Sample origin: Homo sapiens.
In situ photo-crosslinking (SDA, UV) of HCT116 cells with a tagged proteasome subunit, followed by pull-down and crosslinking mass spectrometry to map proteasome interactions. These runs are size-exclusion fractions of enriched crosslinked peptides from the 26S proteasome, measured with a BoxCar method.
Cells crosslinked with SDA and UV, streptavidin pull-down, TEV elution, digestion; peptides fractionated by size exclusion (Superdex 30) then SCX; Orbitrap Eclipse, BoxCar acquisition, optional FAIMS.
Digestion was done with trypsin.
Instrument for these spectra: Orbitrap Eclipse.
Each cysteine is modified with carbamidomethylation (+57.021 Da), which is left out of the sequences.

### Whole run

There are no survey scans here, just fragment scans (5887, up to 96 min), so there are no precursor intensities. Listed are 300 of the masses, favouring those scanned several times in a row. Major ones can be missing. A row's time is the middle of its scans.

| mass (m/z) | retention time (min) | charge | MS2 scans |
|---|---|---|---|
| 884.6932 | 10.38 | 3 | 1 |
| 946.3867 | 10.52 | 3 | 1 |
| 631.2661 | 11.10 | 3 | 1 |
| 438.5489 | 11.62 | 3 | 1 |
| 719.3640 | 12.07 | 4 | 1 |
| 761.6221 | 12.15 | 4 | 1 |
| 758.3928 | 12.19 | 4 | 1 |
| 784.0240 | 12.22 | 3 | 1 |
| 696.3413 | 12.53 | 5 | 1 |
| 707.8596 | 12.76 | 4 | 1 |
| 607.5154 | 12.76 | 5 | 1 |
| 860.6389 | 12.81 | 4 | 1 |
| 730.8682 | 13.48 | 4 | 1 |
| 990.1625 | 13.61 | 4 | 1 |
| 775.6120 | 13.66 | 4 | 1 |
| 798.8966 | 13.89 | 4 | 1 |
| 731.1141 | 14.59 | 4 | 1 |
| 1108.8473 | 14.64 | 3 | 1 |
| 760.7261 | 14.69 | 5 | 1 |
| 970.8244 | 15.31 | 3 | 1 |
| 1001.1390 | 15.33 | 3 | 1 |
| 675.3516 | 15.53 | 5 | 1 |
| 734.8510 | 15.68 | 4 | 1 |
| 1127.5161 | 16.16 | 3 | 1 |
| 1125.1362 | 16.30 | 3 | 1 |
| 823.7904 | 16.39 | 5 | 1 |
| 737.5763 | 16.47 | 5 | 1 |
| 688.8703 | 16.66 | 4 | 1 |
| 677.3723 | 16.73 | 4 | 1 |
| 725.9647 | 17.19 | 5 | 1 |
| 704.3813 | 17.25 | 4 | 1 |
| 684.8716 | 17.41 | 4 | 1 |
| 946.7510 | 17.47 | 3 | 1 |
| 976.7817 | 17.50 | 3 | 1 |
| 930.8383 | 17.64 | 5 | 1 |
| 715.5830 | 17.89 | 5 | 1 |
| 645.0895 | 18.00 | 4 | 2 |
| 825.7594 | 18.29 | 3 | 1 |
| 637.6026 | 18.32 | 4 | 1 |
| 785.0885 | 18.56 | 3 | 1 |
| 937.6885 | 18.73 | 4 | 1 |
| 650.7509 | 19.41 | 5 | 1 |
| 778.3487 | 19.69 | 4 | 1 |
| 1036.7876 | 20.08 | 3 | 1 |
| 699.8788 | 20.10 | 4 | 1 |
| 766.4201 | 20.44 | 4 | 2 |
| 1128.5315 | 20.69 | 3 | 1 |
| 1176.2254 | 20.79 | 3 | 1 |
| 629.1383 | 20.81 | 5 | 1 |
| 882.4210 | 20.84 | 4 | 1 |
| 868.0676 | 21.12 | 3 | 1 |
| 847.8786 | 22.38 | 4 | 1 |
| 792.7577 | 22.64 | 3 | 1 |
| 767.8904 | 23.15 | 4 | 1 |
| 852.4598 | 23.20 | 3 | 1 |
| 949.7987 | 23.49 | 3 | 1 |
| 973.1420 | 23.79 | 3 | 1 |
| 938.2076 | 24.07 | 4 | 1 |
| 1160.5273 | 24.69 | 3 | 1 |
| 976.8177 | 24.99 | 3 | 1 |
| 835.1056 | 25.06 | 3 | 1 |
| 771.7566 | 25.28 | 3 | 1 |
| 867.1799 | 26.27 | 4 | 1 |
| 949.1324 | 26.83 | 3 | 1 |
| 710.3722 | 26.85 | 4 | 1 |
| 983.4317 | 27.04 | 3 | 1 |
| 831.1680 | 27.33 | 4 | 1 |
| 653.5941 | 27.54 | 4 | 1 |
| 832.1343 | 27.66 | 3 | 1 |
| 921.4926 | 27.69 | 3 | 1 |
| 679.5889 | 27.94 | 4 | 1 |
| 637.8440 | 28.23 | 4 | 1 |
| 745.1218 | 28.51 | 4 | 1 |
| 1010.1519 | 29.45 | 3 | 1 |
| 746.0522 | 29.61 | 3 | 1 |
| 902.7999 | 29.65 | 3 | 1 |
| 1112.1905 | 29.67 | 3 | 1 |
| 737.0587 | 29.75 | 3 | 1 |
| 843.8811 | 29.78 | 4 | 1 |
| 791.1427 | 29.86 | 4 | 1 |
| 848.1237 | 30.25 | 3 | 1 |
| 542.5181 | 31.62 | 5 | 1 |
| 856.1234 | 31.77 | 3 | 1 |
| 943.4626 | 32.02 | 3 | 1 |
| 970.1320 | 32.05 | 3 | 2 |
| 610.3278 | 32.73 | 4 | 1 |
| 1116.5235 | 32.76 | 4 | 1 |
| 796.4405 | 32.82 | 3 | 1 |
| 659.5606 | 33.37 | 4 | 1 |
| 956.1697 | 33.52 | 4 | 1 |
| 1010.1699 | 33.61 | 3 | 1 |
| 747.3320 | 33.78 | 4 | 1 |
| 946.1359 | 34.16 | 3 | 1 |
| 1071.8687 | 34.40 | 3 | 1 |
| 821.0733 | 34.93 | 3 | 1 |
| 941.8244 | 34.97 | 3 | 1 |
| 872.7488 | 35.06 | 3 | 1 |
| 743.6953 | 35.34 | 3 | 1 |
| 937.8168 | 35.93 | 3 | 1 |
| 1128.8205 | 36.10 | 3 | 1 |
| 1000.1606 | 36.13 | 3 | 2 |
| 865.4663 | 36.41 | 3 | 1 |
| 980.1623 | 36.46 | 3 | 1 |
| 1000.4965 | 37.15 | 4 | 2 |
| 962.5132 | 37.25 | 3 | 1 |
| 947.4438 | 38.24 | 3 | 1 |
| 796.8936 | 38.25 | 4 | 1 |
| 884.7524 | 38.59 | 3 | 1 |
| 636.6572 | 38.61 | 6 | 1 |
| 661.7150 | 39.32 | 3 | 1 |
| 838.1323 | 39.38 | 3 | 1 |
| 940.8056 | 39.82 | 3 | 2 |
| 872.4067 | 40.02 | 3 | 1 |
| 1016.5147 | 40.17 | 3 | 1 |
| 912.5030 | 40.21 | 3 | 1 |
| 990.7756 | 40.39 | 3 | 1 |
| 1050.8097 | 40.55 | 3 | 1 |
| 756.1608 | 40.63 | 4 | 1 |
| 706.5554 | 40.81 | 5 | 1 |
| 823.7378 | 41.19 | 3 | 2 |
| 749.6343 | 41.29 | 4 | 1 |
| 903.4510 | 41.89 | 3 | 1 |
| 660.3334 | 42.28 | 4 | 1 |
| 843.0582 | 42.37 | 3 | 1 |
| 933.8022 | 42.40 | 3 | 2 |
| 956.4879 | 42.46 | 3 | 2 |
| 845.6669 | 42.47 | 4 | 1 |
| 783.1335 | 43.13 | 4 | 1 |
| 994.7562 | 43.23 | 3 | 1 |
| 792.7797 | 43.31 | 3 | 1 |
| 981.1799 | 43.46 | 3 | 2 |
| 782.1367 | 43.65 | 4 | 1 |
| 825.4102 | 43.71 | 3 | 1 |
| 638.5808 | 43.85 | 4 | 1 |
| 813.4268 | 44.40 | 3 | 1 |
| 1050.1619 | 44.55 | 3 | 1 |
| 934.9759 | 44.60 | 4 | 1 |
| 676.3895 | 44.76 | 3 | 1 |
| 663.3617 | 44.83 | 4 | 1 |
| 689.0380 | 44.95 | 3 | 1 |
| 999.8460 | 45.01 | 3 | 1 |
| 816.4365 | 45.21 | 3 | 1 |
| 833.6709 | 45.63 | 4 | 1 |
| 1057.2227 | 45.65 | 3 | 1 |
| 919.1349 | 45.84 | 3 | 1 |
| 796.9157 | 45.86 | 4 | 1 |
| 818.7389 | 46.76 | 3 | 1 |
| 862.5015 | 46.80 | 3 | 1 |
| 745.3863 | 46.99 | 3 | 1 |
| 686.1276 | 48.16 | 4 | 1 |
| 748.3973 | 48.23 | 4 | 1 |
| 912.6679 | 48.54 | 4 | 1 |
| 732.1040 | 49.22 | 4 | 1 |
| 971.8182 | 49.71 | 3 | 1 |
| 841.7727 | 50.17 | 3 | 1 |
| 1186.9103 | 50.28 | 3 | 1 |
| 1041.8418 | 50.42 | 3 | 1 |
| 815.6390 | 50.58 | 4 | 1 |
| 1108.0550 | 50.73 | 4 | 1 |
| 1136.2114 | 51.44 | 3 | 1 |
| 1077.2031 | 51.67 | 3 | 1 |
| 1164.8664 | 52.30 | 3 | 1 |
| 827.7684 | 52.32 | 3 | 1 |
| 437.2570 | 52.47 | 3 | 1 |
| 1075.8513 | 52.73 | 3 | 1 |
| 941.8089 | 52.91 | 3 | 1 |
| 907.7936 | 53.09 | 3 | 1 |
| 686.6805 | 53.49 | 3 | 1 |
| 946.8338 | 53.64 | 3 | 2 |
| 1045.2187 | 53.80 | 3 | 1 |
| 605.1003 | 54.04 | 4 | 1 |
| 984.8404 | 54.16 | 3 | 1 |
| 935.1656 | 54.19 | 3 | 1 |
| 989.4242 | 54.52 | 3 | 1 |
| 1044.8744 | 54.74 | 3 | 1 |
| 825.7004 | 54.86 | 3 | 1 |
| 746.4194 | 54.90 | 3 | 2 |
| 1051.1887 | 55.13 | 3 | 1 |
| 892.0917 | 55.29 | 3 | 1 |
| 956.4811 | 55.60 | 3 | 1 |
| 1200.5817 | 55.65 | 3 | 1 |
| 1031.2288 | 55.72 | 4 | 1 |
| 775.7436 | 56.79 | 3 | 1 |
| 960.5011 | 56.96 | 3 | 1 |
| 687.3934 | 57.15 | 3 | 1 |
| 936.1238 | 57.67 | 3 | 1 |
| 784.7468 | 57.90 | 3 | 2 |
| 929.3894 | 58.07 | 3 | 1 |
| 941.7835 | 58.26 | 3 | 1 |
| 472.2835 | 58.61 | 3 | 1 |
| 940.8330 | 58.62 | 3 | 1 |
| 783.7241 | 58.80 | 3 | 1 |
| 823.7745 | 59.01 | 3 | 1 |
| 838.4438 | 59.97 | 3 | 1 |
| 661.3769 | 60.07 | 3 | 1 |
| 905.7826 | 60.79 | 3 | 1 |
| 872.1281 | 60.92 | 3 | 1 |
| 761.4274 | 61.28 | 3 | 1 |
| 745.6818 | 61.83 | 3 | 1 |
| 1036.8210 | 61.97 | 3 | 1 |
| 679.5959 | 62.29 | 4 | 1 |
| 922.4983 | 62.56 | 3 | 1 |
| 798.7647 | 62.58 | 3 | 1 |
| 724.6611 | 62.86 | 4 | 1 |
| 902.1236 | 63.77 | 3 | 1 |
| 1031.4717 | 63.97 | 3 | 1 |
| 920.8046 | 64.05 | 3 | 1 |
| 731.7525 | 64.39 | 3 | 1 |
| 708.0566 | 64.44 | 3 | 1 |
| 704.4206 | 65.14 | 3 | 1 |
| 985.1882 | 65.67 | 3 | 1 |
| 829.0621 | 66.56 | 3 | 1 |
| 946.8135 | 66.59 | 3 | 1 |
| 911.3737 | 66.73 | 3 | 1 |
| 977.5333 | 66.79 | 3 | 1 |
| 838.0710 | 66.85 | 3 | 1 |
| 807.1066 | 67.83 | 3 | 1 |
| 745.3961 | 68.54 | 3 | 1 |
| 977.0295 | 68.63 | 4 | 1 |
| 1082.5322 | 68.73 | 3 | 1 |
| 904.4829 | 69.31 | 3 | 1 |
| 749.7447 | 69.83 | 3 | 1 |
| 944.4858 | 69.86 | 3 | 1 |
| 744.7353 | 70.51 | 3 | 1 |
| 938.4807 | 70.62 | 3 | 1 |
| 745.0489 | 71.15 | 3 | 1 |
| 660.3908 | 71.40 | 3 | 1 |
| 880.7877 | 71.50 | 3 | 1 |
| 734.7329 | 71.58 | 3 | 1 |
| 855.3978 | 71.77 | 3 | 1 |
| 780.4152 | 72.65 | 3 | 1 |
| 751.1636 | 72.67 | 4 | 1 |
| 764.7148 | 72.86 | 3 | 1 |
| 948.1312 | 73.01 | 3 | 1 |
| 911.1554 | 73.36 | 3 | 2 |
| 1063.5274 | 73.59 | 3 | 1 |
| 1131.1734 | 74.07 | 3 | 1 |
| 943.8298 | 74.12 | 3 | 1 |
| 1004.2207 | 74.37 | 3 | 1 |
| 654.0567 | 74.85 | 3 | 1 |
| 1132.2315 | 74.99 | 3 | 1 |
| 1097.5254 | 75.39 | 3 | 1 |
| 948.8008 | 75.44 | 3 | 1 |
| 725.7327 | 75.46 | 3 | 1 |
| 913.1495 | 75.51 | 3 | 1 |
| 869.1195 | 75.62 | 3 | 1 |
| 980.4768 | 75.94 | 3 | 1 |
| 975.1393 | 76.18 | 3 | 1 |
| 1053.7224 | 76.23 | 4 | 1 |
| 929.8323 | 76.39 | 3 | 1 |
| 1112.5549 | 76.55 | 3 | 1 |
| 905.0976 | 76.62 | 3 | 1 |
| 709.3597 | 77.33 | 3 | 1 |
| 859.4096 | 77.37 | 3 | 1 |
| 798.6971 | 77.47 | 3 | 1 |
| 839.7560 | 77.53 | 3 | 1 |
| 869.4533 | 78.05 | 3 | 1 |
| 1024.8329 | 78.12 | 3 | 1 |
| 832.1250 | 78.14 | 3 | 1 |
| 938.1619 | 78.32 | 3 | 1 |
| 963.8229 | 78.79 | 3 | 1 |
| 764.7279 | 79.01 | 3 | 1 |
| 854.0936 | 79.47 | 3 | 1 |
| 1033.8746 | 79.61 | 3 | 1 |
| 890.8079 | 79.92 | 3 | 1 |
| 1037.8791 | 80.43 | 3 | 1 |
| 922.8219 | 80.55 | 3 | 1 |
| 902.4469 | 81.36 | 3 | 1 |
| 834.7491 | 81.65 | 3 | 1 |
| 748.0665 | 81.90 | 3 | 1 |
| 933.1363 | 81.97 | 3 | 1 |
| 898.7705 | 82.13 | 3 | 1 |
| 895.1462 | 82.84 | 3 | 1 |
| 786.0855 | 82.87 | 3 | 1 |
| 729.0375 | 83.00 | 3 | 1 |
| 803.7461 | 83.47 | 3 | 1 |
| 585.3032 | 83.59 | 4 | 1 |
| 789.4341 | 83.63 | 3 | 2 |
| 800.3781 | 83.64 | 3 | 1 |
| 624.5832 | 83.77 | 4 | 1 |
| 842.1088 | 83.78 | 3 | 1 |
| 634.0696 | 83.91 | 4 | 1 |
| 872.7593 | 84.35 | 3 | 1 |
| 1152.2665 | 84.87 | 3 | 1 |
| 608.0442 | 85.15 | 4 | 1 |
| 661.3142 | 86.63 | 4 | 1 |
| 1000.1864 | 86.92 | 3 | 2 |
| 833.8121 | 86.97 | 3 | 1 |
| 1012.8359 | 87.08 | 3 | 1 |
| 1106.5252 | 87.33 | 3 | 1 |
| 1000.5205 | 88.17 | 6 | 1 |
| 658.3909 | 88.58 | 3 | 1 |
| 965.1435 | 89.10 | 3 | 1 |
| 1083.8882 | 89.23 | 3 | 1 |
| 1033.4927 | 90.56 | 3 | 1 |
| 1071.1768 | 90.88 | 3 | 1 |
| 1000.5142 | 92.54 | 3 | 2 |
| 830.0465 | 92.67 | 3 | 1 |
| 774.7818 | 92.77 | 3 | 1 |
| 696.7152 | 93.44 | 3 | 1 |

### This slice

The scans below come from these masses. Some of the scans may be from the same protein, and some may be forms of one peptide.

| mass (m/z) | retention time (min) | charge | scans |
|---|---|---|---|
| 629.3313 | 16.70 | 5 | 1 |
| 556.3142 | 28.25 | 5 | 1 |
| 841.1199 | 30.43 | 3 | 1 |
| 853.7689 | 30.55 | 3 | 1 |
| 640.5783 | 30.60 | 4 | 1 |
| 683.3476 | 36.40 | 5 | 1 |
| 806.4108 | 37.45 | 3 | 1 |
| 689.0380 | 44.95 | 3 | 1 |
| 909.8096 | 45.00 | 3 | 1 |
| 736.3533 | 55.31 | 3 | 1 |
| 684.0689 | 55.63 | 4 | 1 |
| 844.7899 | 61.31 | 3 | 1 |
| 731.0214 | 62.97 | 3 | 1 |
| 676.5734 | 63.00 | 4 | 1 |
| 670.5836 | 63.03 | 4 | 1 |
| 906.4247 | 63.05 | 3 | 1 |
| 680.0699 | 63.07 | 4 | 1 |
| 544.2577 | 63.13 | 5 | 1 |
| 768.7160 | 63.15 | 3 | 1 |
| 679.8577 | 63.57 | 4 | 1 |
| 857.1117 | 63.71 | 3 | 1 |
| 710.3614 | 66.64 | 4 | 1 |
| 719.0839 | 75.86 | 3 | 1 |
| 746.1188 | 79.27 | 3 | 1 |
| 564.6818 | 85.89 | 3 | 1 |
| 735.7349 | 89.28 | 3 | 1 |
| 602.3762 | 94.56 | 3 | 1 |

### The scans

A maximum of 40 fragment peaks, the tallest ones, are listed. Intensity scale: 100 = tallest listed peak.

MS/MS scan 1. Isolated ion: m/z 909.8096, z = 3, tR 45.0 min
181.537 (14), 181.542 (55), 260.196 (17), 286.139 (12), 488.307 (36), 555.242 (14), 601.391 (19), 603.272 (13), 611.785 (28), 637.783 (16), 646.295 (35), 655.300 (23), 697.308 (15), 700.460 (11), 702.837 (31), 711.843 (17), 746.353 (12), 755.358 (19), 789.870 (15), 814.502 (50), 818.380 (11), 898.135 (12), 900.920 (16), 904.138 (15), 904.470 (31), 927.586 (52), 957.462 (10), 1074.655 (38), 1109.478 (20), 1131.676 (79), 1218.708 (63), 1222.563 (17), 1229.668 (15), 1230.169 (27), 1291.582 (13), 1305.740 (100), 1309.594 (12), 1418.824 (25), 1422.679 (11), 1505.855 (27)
Plausible peptides:
  GASIAHCPNSNLSLSSGFLNVLEVLK | 99%
Peak annotations:
mz,ion
1305.740,y12
1131.676,y10
1218.708,y11
927.586,y8
814.502,y7
1074.655,y9
488.307,y4
646.295,b13-H2O++
904.470,precursor-NH3+++ M+1
702.837,b14-H2O++
611.785,b12++
1505.855,y14
1418.824,y13
655.300,b13++
1109.478,b11
601.391,y5
755.358,b15++
711.843,b14++
1222.563,b12
260.196,y2
900.920,b18++
904.138,precursor-NH3+++
697.308,b7
789.870,b16-H2O++
555.242,b11++
1291.582,b13-H2O
603.272,b12-NH3++
746.353,b15-H2O++
1309.594,b13
818.380,b17-H2O++
700.460,y6
1422.679,b14
957.462,b19++

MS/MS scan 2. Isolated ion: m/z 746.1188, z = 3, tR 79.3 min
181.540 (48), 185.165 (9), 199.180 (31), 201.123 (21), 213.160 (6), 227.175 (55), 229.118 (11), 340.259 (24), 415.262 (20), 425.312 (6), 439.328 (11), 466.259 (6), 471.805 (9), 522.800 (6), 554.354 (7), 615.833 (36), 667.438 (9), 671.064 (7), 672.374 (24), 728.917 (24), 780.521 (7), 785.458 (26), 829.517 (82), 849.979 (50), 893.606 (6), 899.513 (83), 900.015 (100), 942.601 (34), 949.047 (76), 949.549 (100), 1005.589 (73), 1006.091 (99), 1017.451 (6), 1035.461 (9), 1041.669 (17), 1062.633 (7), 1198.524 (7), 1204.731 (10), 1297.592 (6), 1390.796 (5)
Plausible peptides:
  LLIVVELLLGEIPDRLQFR | 99%
Peak annotations:
mz,ion
900.015,y15++ M+1
949.549,y16++ M+1
1006.091,y17++ M+1
899.513,y15++
949.047,y16++
1005.589,y17++
227.175,b2
849.979,y14++
615.833,y10++
199.180,a2
785.458,y13++
672.374,y11++
340.259,b3
728.917,y12++
201.123,internal-VE-CO
439.328,b4
229.118,internal-VE
667.438,b6
185.165,internal-IV-CO
780.521,b7
213.160,internal-IV
466.259,y7++
893.606,b8
522.800,y8++
425.312,internal-LIVV

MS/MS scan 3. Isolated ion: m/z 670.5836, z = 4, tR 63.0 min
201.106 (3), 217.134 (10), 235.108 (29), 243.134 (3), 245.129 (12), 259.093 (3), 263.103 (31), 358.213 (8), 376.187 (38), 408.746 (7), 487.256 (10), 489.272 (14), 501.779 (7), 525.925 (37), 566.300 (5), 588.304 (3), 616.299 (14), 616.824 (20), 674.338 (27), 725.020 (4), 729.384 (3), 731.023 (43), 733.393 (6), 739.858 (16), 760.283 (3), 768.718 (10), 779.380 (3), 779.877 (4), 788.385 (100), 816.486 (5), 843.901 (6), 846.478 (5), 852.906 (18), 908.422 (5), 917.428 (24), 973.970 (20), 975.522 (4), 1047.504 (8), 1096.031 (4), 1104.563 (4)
Plausible peptides:
  DFLLPFLEEPMDTEADLQFRPR | 99%
Peak annotations:
mz,ion
788.385,y13++
731.023,y18+++
376.187,b3
525.925,y13+++
263.103,b2
235.108,a2
674.338,y11++
917.428,y15++
973.970,y16++
616.824,y10++
852.906,y14++
739.858,y12++
616.299,internal-PFLEE
489.272,b4
245.129,internal-PF
487.256,internal-PFLE
217.134,internal-PF-CO
768.718,y19+++
358.213,internal-LPF
1047.504,y17++
408.746,y6++
501.779,y8++
733.393,b6
843.901,y14-H2O++
566.300,y9++
908.422,y15-H2O++
846.478,b7
816.486,y6
1096.031,y18++
1104.563,b9
975.522,b8
779.877,y13-NH3++
259.093,internal-EE
779.380,y13-H2O++
243.134,internal-LE

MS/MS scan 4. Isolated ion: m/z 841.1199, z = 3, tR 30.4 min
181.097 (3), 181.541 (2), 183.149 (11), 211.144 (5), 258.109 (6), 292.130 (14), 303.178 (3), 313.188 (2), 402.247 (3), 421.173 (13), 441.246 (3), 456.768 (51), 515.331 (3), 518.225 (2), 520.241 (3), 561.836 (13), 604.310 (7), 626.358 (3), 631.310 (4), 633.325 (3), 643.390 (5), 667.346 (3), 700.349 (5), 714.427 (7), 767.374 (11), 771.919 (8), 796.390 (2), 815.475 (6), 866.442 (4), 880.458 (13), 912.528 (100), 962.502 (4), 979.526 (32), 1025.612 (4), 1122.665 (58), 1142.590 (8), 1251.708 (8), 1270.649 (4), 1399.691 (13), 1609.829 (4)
Plausible peptides:
  LAQQYYLVYQEPIPTAQLVQR | 99%
Peak annotations:
mz,ion
912.528,y8
1122.665,y10
456.768,y8++
979.526,b8
292.130,internal-QY
1399.691,b11
421.173,internal-YQE
880.458,b7
561.836,y10++
767.374,b6
183.149,internal-PI-CO
1251.708,y11
771.919,y13++
1142.590,b9
714.427,y6
604.310,b5
815.475,y7
258.109,internal-QE
211.144,internal-PI
643.390,y5
1270.649,b10
1025.612,y9
1609.829,b13
962.502,b8-NH3
626.358,y11++
402.247,y3
303.178,y2
515.331,y4
441.246,b4
520.241,internal-VYQE
313.188,b3
518.225,internal-YQEP

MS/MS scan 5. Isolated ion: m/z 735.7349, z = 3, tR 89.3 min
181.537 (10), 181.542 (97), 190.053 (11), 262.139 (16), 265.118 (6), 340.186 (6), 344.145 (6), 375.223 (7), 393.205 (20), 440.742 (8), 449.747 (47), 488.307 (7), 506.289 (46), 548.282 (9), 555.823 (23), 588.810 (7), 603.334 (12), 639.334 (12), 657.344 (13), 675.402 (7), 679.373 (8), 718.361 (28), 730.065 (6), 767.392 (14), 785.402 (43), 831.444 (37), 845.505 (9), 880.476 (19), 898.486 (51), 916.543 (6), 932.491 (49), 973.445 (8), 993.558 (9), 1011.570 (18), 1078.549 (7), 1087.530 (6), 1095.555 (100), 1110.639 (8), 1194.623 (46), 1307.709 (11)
Plausible peptides:
  ARFIRCIYNLLQS[Dehydrated]SSPAVK | 10%
  ARFIRCIYNLLQSS[Dehydrated]SPAVK | 10%
  ARFIRCIYNLLQSSS[Dehydrated]PAVK | 10%
  none of these | 70%
Peak annotations for the first candidate:
mz,ion
898.486,y9
449.747,y9++
506.289,y10++
1194.623,b9
785.402,y8
393.205,y8++
880.476,y9-H2O
1011.570,y10
767.392,y8-H2O
657.344,y7
639.334,y7-H2O
993.558,y10-H2O
440.742,y9-H2O++
588.810,b9-H2O++

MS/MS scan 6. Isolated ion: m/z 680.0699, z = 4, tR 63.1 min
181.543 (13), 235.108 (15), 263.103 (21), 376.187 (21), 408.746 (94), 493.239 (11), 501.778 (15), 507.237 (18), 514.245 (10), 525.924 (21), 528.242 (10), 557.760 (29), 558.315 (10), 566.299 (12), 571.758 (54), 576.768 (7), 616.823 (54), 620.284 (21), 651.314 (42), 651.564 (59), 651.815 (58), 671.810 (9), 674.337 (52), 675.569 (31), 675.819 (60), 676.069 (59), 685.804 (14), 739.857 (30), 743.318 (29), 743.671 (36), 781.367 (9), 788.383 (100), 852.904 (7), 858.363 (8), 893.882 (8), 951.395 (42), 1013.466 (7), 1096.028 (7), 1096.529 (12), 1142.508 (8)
Compared with scan 3, the neutral mass is about 37.95 Da heavier. The peaks in common include that scan's y8++, y9++, y10++, y11++, y12++, y13++, y13+++ and y14++. Shifted by that mass, divided by the ion's charge: scan 3's b8 to 1013.466, b9 to 1142.508, y18+++ to 743.671, y19+++ to 781.367.
Plausible peptides:
  DFLLPFLEEPMDTEADLQFRPR and a calcium ion in place of two protons (+37.947 Da), position not fixed by the fragments | 90%
Peak annotations:
mz,ion
788.383,y13++
408.746,y6++
675.819,precursor-NH3++++
676.069,precursor-NH3++++ M+1
651.564,y21++++ M+1
651.815,y21++++ M+2
616.823,y10++
674.337,y11++
651.314,y21++++
743.671,y18+++
675.569,precursor-H2O++++
739.857,y12++
525.924,y13+++
376.187,b3
263.103,b2
501.778,y8++
235.108,a2
566.299,y9++
558.315,y4-NH3
781.367,y19+++
1142.508,b9
1013.466,b8
852.904,y14++

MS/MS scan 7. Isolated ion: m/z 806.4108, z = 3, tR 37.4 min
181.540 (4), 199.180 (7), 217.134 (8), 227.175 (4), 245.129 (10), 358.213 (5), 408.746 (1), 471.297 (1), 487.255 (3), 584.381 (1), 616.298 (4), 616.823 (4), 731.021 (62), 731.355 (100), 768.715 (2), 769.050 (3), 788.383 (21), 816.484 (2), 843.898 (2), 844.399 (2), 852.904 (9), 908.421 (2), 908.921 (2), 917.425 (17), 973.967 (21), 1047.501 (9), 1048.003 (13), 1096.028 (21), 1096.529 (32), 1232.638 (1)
Against scan 3, this peptide measures about 262.09 Da lighter. The peaks in common include scan 3's y13++, y14++, y15++, y16++, y17++, y18++, y18+++ and y19+++. Moved by the same mass: scan 3's b4 to 227.175 (b2 here), b6 to 471.297 (b4 here), b7 to 584.381 (b5 here).
Plausible peptides:
  LLPFLEEPMDTEADLQFRPR | 90%
Peak annotations:
mz,ion
731.355,y18+++ M+1
731.021,y18+++
1096.529,y18++ M+1
973.967,y16++
788.383,y13++
1096.028,y18++
917.425,y15++
1048.003,y17++ M+1
245.129,internal-PF
1047.501,y17++
852.904,y14++
217.134,internal-PF-CO
199.180,a2
358.213,internal-LPF
227.175,b2
616.298,internal-PFLEE
616.823,y10++
487.255,internal-PFLE
769.050,y19+++ M+1
908.921,y15-NH3++
816.484,y6
844.399,y14-H2O++ M+1
908.421,y15-H2O++
768.715,y19+++
843.898,y14-H2O++
408.746,y6++
1232.638,y10
471.297,b4
584.381,b5

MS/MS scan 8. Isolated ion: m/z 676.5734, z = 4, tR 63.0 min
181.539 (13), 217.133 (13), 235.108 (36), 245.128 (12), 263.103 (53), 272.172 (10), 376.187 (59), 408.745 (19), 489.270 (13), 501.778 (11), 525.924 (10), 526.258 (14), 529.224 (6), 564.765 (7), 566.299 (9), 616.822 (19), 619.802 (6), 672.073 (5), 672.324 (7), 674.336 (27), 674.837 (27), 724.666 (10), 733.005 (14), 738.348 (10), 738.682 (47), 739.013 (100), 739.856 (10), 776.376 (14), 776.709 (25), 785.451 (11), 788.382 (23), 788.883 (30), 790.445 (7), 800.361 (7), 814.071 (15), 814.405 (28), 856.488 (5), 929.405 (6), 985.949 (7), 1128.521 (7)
Relative to scan 3, the neutral mass is about 23.96 Da heavier. Recurring here: that scan's y6++, y8++, y9++, y10++, y11++, y12++, y13++ and y13+++. Moved by the same mass, divided by the ion's charge: that scan's b9 to 1128.521, y15++ to 929.405, y16++ to 985.949, y18+++ to 739.013, y19+++ to 776.709.
Plausible peptides:
  DFLLPFLEEPMDTEADLQFRPR + an aluminium ion in place of three protons (+23.958 Da) (site open) | 90%
Peak annotations:
mz,ion
739.013,y18+++
376.187,b3
263.103,b2
235.108,a2
788.883,y13++ M+1
674.837,y11++ M+1
674.336,y11++
776.709,y19+++
788.382,y13++
408.745,y6++
616.822,y10++
526.258,y13+++ M+1
217.133,internal-PF-CO
489.270,b4
245.128,internal-PF
501.778,y8++
739.856,y12++
525.924,y13+++
272.172,y2
566.299,y9++
985.949,y16++
1128.521,b9
672.324,precursor-H2O++++ M+1
929.405,y15++
672.073,precursor-H2O++++

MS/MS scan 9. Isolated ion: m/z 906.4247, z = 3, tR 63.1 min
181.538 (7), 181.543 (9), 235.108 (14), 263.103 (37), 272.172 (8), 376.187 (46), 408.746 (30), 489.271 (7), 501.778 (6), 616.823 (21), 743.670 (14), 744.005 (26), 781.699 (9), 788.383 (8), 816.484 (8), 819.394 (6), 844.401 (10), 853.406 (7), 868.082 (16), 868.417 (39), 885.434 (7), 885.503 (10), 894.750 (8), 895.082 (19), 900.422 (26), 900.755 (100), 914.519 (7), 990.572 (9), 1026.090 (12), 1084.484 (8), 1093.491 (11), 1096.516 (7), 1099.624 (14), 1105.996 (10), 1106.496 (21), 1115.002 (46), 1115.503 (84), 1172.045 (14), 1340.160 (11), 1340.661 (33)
Plausible peptides:
  DFLLPFLEEPMDTEADLQFRPR + a calcium ion in place of two protons (+37.947 Da) (site open) | 40%
  none of these | 60%
Peak annotations:
mz,ion
900.755,precursor-NH3+++
1115.503,y18++ M+1
376.187,b3
1115.002,y18++
868.417,y21+++ M+1
263.103,b2
408.746,y6++
900.422,precursor-H2O+++
1106.496,y18-NH3++
616.823,y10++
868.082,y21+++
235.108,a2
1105.996,y18-H2O++
816.484,y6
272.172,y2
788.383,y13++
489.271,b4
501.778,y8++

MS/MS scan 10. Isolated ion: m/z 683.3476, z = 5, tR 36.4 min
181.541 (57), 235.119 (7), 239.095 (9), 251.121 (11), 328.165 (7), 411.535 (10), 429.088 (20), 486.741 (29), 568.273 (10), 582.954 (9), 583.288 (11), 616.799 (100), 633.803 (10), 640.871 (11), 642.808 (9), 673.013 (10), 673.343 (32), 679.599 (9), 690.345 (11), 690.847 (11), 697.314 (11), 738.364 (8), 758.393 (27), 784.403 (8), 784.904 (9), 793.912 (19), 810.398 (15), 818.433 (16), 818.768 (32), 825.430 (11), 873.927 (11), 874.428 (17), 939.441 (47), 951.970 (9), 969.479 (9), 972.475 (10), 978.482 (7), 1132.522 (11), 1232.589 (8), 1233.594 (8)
Plausible peptides:
  DTTHLEIEPFTLLGVCAGLIPYPHHNQSPR | 90%
Peak annotations:
mz,ion
616.799,y10++
939.441,b8
673.343,y11++
486.741,y8++
758.393,y13++
793.912,y14++
874.428,y15++ M+1
810.398,b7
583.288,y15+++ M+1
697.314,b6
690.847,b12-H2O++ M+1
873.927,y15++
690.345,b12-H2O++
825.430,y22+++
972.475,y8
633.803,b11-H2O++
411.535,y10+++
568.273,b5
582.954,y15+++
951.970,y17++
642.808,b11++
784.904,y14-H2O++
1233.594,y10 M+1
738.364,y6
1232.589,y10
784.403,b14++
235.119,internal-PH

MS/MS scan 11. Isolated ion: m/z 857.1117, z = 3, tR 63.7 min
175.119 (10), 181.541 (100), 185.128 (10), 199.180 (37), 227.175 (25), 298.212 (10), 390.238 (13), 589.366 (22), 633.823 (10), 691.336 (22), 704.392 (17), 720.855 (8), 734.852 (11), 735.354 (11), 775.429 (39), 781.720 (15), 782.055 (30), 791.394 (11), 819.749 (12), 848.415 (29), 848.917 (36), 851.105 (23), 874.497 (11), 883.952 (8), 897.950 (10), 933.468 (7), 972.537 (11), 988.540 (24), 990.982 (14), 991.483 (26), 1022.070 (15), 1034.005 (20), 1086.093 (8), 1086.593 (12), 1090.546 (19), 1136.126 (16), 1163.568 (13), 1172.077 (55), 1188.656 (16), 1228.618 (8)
Plausible peptides:
  IIYLNQLLQEDSLNVADLTSLR and a calcium ion in place of two protons (+37.947 Da), position not fixed by the fragments | 90%
Peak annotations:
mz,ion
1172.077,y20++
775.429,y7
199.180,a2
782.055,y20+++ M+1
227.175,b2
988.540,y9
851.105,precursor-H2O+++
589.366,y5
1034.005,y18++
1090.546,y19++
704.392,y6
1188.656,y11
781.720,y20+++
1163.568,y20-NH3++
390.238,b3
874.497,y8
175.119,y1
1228.618,y21++

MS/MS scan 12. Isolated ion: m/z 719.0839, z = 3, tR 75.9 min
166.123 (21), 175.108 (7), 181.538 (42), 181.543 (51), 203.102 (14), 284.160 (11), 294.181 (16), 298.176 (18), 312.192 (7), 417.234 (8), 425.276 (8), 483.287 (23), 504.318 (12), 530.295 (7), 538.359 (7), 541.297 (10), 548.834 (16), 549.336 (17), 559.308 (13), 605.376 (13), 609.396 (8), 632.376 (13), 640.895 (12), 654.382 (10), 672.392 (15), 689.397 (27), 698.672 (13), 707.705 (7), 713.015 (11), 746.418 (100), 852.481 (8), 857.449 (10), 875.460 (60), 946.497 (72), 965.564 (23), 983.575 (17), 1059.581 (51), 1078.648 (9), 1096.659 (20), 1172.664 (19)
Plausible peptides: unassigned

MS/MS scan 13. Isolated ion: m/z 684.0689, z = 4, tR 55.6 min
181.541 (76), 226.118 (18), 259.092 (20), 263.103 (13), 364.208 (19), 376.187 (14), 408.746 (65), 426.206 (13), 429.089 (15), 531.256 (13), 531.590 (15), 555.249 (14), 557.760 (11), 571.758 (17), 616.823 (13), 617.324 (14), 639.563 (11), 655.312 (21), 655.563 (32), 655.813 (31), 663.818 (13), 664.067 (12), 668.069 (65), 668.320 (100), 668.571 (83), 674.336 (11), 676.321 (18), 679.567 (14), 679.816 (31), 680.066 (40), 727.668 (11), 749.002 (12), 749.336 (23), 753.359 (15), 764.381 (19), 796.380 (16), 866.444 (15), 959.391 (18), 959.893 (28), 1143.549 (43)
Plausible peptides:
  DFLLPFLEEPM[Oxidation]DTEADLQFRPR with a calcium ion in place of two protons (+37.947 Da); the site is not settled | 40%
  none of these | 60%
Peak annotations:
mz,ion
668.320,precursor-CH4SO++++ M+1
668.571,precursor-CH4SO++++ M+2
408.746,y6++
668.069,precursor-CH4SO++++
680.066,precursor-NH3++++ M+1
655.563,y21++++ M+1
655.813,y21++++ M+2
679.816,precursor-NH3++++
749.336,y18+++ M+1
655.312,y21++++
764.381,y13-CH4SO++
796.380,y13++
531.590,y13+++ M+1
679.567,precursor-H2O++++
376.187,b3
617.324,y10++ M+1
263.103,b2
616.823,y10++
531.256,y13+++
749.002,y18+++
674.336,y11++

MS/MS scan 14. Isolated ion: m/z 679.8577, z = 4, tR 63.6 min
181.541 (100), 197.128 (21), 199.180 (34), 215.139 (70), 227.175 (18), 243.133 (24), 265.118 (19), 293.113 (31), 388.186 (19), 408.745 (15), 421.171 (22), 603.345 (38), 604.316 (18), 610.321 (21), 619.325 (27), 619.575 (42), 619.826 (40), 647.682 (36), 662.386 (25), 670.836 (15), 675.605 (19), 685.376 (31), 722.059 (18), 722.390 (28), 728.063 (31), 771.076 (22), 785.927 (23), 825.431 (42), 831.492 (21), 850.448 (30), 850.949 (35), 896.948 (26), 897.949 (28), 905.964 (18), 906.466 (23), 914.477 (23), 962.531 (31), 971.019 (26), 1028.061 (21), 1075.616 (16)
Plausible peptides:
  EIYEQLLQEGIDHLLAQHVAHLF | 90%
Peak annotations:
mz,ion
215.139,a2
825.431,y21+++
619.575,y21++++ M+1
619.826,y21++++ M+2
647.682,y17+++
850.949,y15++ M+1
685.376,y18+++
728.063,y19+++
850.448,y15++
619.325,y21++++
971.019,y17++
243.133,b2
785.927,y14++
914.477,y16++
906.466,y16-NH3++ M+1
421.171,internal-YEQ
771.076,y20+++
388.186,b3-H2O
675.605,precursor-NH3++++
905.964,y16-NH3++

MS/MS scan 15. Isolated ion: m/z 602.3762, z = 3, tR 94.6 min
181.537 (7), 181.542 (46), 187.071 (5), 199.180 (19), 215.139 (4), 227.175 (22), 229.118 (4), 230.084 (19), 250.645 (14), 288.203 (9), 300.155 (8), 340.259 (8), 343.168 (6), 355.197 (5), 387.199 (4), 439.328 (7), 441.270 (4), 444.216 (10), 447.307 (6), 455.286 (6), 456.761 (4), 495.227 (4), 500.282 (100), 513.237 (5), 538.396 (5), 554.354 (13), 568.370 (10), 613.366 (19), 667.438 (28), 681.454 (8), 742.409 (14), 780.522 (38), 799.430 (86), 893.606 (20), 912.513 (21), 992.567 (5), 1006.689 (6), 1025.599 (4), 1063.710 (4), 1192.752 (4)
Against scan 2, this peptide measures about 431.23 Da lighter. The peaks in common include that scan's b2, b3, b4, b6, b7 and b8. Moved by the same mass, divided by the ion's charge: scan 2's y7++ to 250.645 (y4++ here), y11++ to 456.761 (y8++ here).
Plausible peptides:
  LLIVVELLLGEIPDRL | 99%
Peak annotations:
mz,ion
500.282,y4
799.430,y7
780.522,b7
667.438,b6
227.175,b2
912.513,y8
893.606,b8
613.366,y5
199.180,a2
250.645,y4++
742.409,y6
288.203,y2
340.259,b3
300.155,internal-LGE
439.328,b4
455.286,internal-VELL
1006.689,b9
187.071,internal-GE
538.396,b5
456.761,y8++
1063.710,b10
441.270,internal-IVVE
1192.752,b11
1025.599,y9
229.118,internal-VE

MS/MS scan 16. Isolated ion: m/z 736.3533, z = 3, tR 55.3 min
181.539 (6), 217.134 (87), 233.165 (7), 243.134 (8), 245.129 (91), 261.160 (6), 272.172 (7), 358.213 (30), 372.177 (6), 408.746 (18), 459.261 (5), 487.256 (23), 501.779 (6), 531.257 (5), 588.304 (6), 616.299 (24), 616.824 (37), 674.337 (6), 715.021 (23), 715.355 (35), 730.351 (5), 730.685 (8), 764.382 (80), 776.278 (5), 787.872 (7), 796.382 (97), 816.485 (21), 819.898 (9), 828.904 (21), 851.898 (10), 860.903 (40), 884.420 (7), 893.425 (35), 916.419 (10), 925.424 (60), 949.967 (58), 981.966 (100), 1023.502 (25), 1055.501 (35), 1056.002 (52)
Relative to scan 7, this peptide measures about 210.17 Da lighter. Recurring here: scan 7's y6, y6++ and y10++.
Plausible peptides:
  PFLEEPM[Oxidation]DTEADLQFRPR | 98%
Peak annotations:
mz,ion
981.966,y16++
796.382,y13++
245.129,b2
217.134,a2
764.382,y13-CH4SO++
925.424,y15++
949.967,y16-CH4SO++
1056.002,y17++ M+1
860.903,y14++
616.824,y10++
715.355,precursor-CH4SO+++ M+1
893.425,y15-CH4SO++
1055.501,y17++
358.213,b3
1023.502,y17-CH4SO++
616.299,b5
715.021,precursor-CH4SO+++
487.256,b4
816.485,y6
828.904,y14-CH4SO++
408.746,y6++
916.419,y15-H2O++
851.898,y14-H2O++
730.685,precursor-NH3+++
243.134,internal-LE
272.172,y2
233.165,internal-FL-CO
787.872,y13-NH3++
501.779,y8++
261.160,internal-FL
588.304,a5
372.177,internal-LEE
674.337,y11++
730.351,precursor-H2O+++
459.261,a4

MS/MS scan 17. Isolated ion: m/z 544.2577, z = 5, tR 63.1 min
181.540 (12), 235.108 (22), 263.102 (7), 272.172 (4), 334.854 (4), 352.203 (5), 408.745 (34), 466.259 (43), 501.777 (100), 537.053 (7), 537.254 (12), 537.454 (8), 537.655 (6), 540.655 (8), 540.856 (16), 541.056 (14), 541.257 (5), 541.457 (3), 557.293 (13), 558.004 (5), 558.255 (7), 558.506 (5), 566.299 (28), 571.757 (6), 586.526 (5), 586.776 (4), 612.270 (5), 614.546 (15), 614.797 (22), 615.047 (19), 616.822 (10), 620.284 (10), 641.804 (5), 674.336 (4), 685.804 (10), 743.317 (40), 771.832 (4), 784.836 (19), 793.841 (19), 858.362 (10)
Plausible peptides:
  DFLLPFLEEPMDTEADLQFRPR plus a calcium ion in place of two protons (+37.947 Da), site not determined | 40%
  none of these | 60%
Peak annotations:
mz,ion
501.777,y8++
466.259,y7++
408.745,y6++
566.299,y9++
235.108,a2
540.856,precursor-NH3^5
541.056,precursor-NH3^5 M+1
557.293,y9-H2O++
616.822,y10++
540.655,precursor-H2O^5
263.102,b2
541.257,precursor-NH3^5 M+2
352.203,y5++
674.336,y11++
334.854,y8+++
272.172,y2
541.457,precursor-NH3^5 M+3

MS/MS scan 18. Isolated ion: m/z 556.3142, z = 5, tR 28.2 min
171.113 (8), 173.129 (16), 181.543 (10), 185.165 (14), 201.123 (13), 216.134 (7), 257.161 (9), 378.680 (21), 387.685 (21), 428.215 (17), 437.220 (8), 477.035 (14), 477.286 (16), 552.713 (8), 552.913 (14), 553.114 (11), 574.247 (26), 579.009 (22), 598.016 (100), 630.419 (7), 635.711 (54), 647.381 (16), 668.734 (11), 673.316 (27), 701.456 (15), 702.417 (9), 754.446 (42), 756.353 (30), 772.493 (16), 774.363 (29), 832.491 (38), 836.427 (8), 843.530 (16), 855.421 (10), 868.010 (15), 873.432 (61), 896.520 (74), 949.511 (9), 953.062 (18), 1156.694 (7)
Plausible peptides:
  SKDDQVTVIGAGVTLHEALAAAELLKK | 99%
Peak annotations:
mz,ion
598.016,y18+++
896.520,y18++
873.432,b8
635.711,y19+++
754.446,y14++
832.491,y16++
756.353,b7-H2O
774.363,b7
673.316,b6
574.247,b5
579.009,y17+++
378.680,b7-H2O++
387.685,b7++
953.062,y19++
428.215,b8-H2O++
772.493,y7
647.381,y12++
173.129,internal-VT-CO
843.530,y8
701.456,y6
868.010,y17++
552.913,precursor-NH3^5
201.123,internal-VT
668.734,y20+++
553.114,precursor-NH3^5 M+1
855.421,b8-H2O
702.417,y21+++
171.113,internal-IG
437.220,b8++
552.713,precursor-H2O^5
630.419,y5
1156.694,y11
216.134,b2

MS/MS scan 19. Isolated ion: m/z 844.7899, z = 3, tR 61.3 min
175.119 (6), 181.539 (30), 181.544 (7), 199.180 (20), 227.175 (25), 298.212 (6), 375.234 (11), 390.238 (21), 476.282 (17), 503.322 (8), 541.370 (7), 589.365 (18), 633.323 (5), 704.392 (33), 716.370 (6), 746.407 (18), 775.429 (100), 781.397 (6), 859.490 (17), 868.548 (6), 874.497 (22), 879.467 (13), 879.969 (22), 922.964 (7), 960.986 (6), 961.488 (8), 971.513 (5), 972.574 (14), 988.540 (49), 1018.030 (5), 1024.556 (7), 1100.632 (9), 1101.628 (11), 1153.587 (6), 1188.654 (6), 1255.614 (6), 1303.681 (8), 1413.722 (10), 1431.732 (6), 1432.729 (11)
Relative to scan 11, this peptide measures about 36.97 Da lighter. Recurring here: scan 11's b3, y1, y5, y6, y7, y8, y9 and y11. Shifted by that mass, divided by the ion's charge: scan 11's y20++ to 1153.587.
Plausible peptides:
  IIYLN[Deamidated]QLLQEDSLNVADLTSLR | 60%
  IIYLNQ[Deamidated]LLQEDSLNVADLTSLR | 35%
Peak annotations for the first candidate:
mz,ion
775.429,y7
988.540,y9
704.392,y6
227.175,b2
874.497,y8
390.238,b3
199.180,a2
589.365,y5
746.407,b6
859.490,b7
476.282,y4
972.574,b8
1432.729,y13
375.234,y3
1101.628,y10
1413.722,b12-H2O
1100.632,b9
503.322,b4
1303.681,y12
1431.732,b12
1188.654,y11
1153.587,y20++
175.119,y1
971.513,y9-NH3

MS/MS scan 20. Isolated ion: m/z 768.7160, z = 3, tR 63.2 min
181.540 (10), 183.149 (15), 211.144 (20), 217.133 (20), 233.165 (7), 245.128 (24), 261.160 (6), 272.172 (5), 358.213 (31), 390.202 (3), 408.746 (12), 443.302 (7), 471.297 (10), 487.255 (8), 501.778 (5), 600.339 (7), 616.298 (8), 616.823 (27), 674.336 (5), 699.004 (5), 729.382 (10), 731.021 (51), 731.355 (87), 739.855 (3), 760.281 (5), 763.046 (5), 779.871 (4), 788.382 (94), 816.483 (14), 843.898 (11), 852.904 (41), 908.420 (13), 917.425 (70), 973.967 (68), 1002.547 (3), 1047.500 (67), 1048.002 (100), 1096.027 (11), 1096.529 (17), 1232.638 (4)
Against scan 7, this peptide measures about 113.08 Da lighter. Recurring here: scan 7's y10++, y13++, y14++, y15++, y16++, y17++, y18++ and y18+++. Moved by the same mass: that scan's b4 to 358.213 (b3 here), b5 to 471.297 (b4 here).
Plausible peptides:
  LPFLEEPMDTEADLQFRPR | 99%
Peak annotations:
mz,ion
1048.002,y17++ M+1
788.382,y13++
731.355,y18+++ M+1
917.425,y15++
973.967,y16++
1047.500,y17++
731.021,y18+++
852.904,y14++
358.213,b3
616.823,y10++
245.128,internal-PF
211.144,b2
217.133,internal-PF-CO
1096.529,y18++ M+1
183.149,a2
816.483,y6
908.420,y15-H2O++
408.746,y6++
843.898,y14-H2O++
1096.027,y18++
471.297,b4
729.382,b6
616.298,internal-PFLEE
487.255,internal-PFLE
600.339,b5
233.165,internal-FL-CO
443.302,a4
261.160,internal-FL
272.172,y2
501.778,y8++
763.046,precursor-NH3+++
674.336,y11++
779.871,y13-NH3++
1232.638,y10
390.202,internal-FLE
739.855,y12++
1002.547,y8

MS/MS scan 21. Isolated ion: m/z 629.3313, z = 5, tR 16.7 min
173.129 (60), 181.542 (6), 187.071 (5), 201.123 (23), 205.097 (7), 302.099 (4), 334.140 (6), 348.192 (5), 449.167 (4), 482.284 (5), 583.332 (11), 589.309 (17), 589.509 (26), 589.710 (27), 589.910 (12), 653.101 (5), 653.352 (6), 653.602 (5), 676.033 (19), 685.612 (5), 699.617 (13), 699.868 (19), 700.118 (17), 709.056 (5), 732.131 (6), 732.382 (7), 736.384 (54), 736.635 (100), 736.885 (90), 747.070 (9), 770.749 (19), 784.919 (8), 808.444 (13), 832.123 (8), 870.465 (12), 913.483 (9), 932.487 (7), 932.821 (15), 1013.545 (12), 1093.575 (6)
Plausible peptides:
  SIFGEDALANVSIEKPIHQGPDAAVTGHIR | 99%
Peak annotations:
mz,ion
173.129,a2
589.710,y28^5 M+2
589.509,y28^5 M+1
201.123,b2
770.749,y22+++
676.033,y19+++
589.309,y28^5
932.821,y27+++ M+1
808.444,y23+++
589.910,y28^5 M+3
1013.545,y19++
870.465,y25+++
583.332,y5
913.483,y17++
747.070,y21+++
832.123,y24+++
784.919,y15++
932.487,y27+++
205.097,internal-FG
334.140,internal-FGE
1093.575,y11
709.056,y20+++
482.284,y4
348.192,b3
187.071,internal-GE
302.099,internal-GED
449.167,internal-FGED

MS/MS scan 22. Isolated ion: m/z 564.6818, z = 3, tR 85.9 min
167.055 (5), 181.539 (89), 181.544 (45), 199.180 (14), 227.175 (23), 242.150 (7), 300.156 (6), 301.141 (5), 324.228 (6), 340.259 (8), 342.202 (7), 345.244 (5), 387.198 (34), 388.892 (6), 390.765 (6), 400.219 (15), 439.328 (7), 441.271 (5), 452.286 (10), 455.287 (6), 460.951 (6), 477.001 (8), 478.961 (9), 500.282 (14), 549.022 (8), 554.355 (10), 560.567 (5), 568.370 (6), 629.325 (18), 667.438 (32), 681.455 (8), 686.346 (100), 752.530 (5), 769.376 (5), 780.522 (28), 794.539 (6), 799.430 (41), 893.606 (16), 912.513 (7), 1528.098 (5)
Compared with scan 15, the neutral mass is about 113.08 Da lighter. The peaks in common include scan 15's b2, b3, b4, b6, b7 and b8. Shifted by that mass: scan 15's y4 to 387.198 (y3 here), y5 to 500.282 (y4 here), y6 to 629.325 (y5 here), y7 to 686.346 (y6 here), y8 to 799.430 (y7 here).
Plausible peptides:
  LLIVVELLLGEIPDR | 99%
Peak annotations:
mz,ion
686.346,y6
799.430,y7
387.198,y3
667.438,b6
780.522,b7
227.175,b2
629.325,y5
893.606,b8
400.219,y7++
500.282,y4
199.180,a2
340.259,b3
342.202,internal-VEL
439.328,b4
912.513,y8
455.287,internal-VELL
300.156,internal-LGE
441.271,internal-IVVE
752.530,a7

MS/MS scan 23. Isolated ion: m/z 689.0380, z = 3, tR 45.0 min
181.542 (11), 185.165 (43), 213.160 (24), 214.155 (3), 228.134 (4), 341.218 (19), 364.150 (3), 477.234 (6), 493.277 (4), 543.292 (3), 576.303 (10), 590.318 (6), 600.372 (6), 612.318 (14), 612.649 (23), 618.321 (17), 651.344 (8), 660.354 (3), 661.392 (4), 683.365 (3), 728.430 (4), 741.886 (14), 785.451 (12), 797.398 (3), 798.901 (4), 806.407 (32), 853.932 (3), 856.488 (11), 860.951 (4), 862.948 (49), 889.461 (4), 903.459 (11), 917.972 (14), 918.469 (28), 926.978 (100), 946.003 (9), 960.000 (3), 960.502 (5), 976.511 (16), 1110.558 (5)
Plausible peptides: no confident match

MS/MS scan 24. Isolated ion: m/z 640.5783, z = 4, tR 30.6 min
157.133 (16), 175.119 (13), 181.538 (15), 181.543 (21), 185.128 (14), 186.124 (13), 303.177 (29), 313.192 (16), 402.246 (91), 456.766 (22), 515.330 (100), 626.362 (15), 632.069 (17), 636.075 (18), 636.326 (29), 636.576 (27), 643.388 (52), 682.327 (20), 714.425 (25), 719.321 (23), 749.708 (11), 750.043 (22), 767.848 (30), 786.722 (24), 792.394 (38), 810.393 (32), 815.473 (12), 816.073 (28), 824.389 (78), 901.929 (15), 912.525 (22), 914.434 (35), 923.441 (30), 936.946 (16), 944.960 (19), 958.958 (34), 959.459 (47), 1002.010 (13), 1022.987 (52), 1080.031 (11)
Against scan 4, this peptide measures about 37.95 Da heavier. Shared peaks include that scan's y2, y3, y4, y5, y6, y7, y8 and y8++.
Plausible peptides:
  LAQQYYLVYQEPIPTAQLVQR with a calcium ion in place of two protons (+37.947 Da) (unlocalised) | 90%
Peak annotations:
mz,ion
515.330,y4
402.246,y3
643.388,y5
636.326,precursor-NH3++++
303.177,y2
636.576,precursor-NH3++++ M+1
714.425,y6
456.766,y8++
912.525,y8
636.075,precursor-H2O++++
157.133,a2
626.362,y5-NH3
185.128,b2
175.119,y1
815.473,y7

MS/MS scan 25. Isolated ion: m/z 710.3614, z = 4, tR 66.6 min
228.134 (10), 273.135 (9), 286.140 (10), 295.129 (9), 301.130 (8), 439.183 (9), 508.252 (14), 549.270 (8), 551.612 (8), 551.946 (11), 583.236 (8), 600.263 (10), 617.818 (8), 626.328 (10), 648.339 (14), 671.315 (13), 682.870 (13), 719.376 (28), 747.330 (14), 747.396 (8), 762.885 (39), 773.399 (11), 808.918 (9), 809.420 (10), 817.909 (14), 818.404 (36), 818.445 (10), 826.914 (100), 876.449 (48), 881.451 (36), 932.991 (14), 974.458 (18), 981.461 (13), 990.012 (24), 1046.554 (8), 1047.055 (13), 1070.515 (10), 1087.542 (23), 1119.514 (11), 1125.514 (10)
Plausible peptides:
  GDLENAFLNLVQCIQNKPLYFADR | 99%
Peak annotations:
mz,ion
826.914,y13++
876.449,y14++
762.885,y12++
818.404,y13-NH3++
881.451,y7
990.012,y16++
1087.542,b10
974.458,b9
747.330,b7
508.252,y4
817.909,y13-H2O++
932.991,y15++
682.870,y11++
671.315,y5
1047.055,y17++ M+1
551.946,y13+++ M+1
1070.515,b10-NH3
626.328,y10++
286.140,b3
228.134,internal-LN
600.263,b6
551.612,y13+++
1046.554,y17++
617.818,y10-NH3++
583.236,b6-NH3

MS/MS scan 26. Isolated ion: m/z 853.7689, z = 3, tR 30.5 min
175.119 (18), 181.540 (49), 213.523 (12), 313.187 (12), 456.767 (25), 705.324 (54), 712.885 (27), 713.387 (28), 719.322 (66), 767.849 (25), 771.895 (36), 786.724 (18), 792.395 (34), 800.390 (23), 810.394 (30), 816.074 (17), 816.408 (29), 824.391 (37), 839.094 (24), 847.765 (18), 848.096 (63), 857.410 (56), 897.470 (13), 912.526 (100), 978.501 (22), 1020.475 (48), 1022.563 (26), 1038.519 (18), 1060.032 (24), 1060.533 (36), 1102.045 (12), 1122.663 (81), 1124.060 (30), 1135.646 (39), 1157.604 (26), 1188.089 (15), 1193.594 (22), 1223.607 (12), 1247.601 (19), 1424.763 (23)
Plausible peptides:
  LAQQYYLVYQEPIPTAQLVQR + a calcium ion in place of two protons (+37.947 Da) (site open) | 40%
  none of these | 60%
Peak annotations:
mz,ion
912.526,y8
1122.663,y10
848.096,precursor-NH3+++
1060.533,y17++ M+1
792.395,y19+++
1124.060,y18++
816.408,y20+++ M+1
456.767,y8++
1060.032,y17++
978.501,y16++
175.119,y1
847.765,precursor-H2O+++
816.074,y20+++
1188.089,y19++
313.187,b3
1223.607,y20++

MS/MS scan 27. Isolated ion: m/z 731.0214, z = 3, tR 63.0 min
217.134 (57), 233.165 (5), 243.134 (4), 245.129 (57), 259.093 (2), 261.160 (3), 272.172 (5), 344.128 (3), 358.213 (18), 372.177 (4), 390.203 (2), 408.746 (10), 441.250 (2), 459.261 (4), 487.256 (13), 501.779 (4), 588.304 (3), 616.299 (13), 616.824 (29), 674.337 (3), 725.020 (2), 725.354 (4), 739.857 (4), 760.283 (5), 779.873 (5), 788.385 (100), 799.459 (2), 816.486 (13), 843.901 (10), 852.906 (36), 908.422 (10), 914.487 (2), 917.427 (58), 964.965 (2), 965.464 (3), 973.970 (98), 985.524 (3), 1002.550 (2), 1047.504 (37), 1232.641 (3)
Against scan 16, the neutral mass is about 16.00 Da lighter. Shared peaks include scan 16's b4, b5, y2, y6, y6++, y8++, y10++ and y11++. Moved by the same mass, divided by the ion's charge: that scan's y13++ to 788.385, y14++ to 852.906, y15++ to 917.427, y16++ to 973.970, y17++ to 1047.504.
Plausible peptides:
  PFLEEPMDTEADLQFRPR | 99%
Peak annotations:
mz,ion
788.385,y13++
973.970,y16++
917.427,y15++
217.134,a2
245.129,b2
1047.504,y17++
852.906,y14++
616.824,y10++
358.213,b3
616.299,b5
487.256,b4
816.486,y6
408.746,y6++
843.901,y14-H2O++
908.422,y15-H2O++
272.172,y2
779.873,y13-NH3++
233.165,internal-FL-CO
243.134,internal-LE
501.779,y8++
739.857,y12++
725.354,precursor-NH3+++
372.177,internal-LEE
459.261,a4
261.160,internal-FL
344.128,internal-PMD
674.337,y11++
588.304,a5
965.464,y16-NH3++
1232.641,y10
985.524,y8-NH3
1002.550,y8
390.203,internal-FLE
914.487,y7-NH3
725.020,precursor-H2O+++
964.965,y16-H2O++
799.459,y6-NH3
259.093,internal-EE

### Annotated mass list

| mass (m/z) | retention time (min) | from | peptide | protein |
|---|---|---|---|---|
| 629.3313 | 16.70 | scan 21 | SIFGEDALANVSIEKPIHQGPDAAVTGHIR | COPB1 |
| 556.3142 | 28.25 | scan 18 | SKDDQVTVIGAGVTLHEALAAAELLKK | TKT |
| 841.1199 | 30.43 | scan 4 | LAQQYYLVYQEPIPTAQLVQR | PSMA2 |
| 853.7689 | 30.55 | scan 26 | LAQQYYLVYQEPIPTAQLVQR plus a calcium ion in place of two protons (+37.947 Da), site not determined (only a guess) | PSMA2, if the peptide is right |
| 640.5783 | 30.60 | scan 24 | LAQQYYLVYQEPIPTAQLVQR with a calcium ion in place of two protons (+37.947 Da); the site is not settled | PSMA2 |
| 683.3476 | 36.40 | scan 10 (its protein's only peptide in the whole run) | DTTHLEIEPFTLLGVCAGLIPYPHHNQSPR | POLR3B (rests on one peptide) |
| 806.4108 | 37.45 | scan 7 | LLPFLEEPMDTEADLQFRPR | PSMD3 |
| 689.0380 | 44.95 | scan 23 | unlabelled | - |
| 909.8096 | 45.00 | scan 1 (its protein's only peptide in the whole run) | GASIAHCPNSNLSLSSGFLNVLEVLK | GDA (rests on one peptide) |
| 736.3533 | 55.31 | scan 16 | PFLEEPM[Oxidation]DTEADLQFRPR | PSMD3 |
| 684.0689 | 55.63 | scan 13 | DFLLPFLEEPM[Oxidation]DTEADLQFRPR, carrying a calcium ion in place of two protons (+37.947 Da) at an undetermined site (only a guess) | PSMD3, if the peptide is right |
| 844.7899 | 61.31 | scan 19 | IIYLN[Deamidated]QLLQEDSLNVADLTSLR (site uncertain) | PSME2 |
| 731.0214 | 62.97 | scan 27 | PFLEEPMDTEADLQFRPR | PSMD3 |
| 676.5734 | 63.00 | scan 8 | DFLLPFLEEPMDTEADLQFRPR + an aluminium ion in place of three protons (+23.958 Da) (site open) | PSMD3 |
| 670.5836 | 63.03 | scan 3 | DFLLPFLEEPMDTEADLQFRPR | PSMD3 |
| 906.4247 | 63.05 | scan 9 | DFLLPFLEEPMDTEADLQFRPR, carrying a calcium ion in place of two protons (+37.947 Da) at an undetermined site (only a guess) | PSMD3, if the peptide is right |
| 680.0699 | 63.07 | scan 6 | DFLLPFLEEPMDTEADLQFRPR + a calcium ion in place of two protons (+37.947 Da) (site open) | PSMD3 |
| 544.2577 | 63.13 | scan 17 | DFLLPFLEEPMDTEADLQFRPR plus a calcium ion in place of two protons (+37.947 Da), site not determined (only a guess) | PSMD3, if the peptide is right |
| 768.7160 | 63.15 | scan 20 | LPFLEEPMDTEADLQFRPR | PSMD3 |
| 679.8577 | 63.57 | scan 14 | EIYEQLLQEGIDHLLAQHVAHLF | GCLC |
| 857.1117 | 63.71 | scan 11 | IIYLNQLLQEDSLNVADLTSLR with a calcium ion in place of two protons (+37.947 Da); the site is not settled | PSME2 |
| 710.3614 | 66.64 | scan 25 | GDLENAFLNLVQCIQNKPLYFADR | ANXA2 |
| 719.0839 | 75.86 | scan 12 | unlabelled | - |
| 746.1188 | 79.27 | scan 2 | LLIVVELLLGEIPDRLQFR | PSMD3 |
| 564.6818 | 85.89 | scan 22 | LLIVVELLLGEIPDR | PSMD3 |
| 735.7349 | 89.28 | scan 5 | ARFIRCIYNLLQS[Dehydrated]SSPAVK (only a guess) | COPB1, if the peptide is right |
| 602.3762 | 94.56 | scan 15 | LLIVVELLLGEIPDRL | PSMD3 |

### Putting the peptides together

- Scans 2, 3, 6, 7, 8, 15, 16, 20, 22 and 27: 7 peptides of 26S proteasome non-ATPase regulatory subunit 3 (PSMD3, O43242). These scans cover residues 129-150 and 331-349 of its 534 residues. Scans 9, 13 and 17 may belong here too.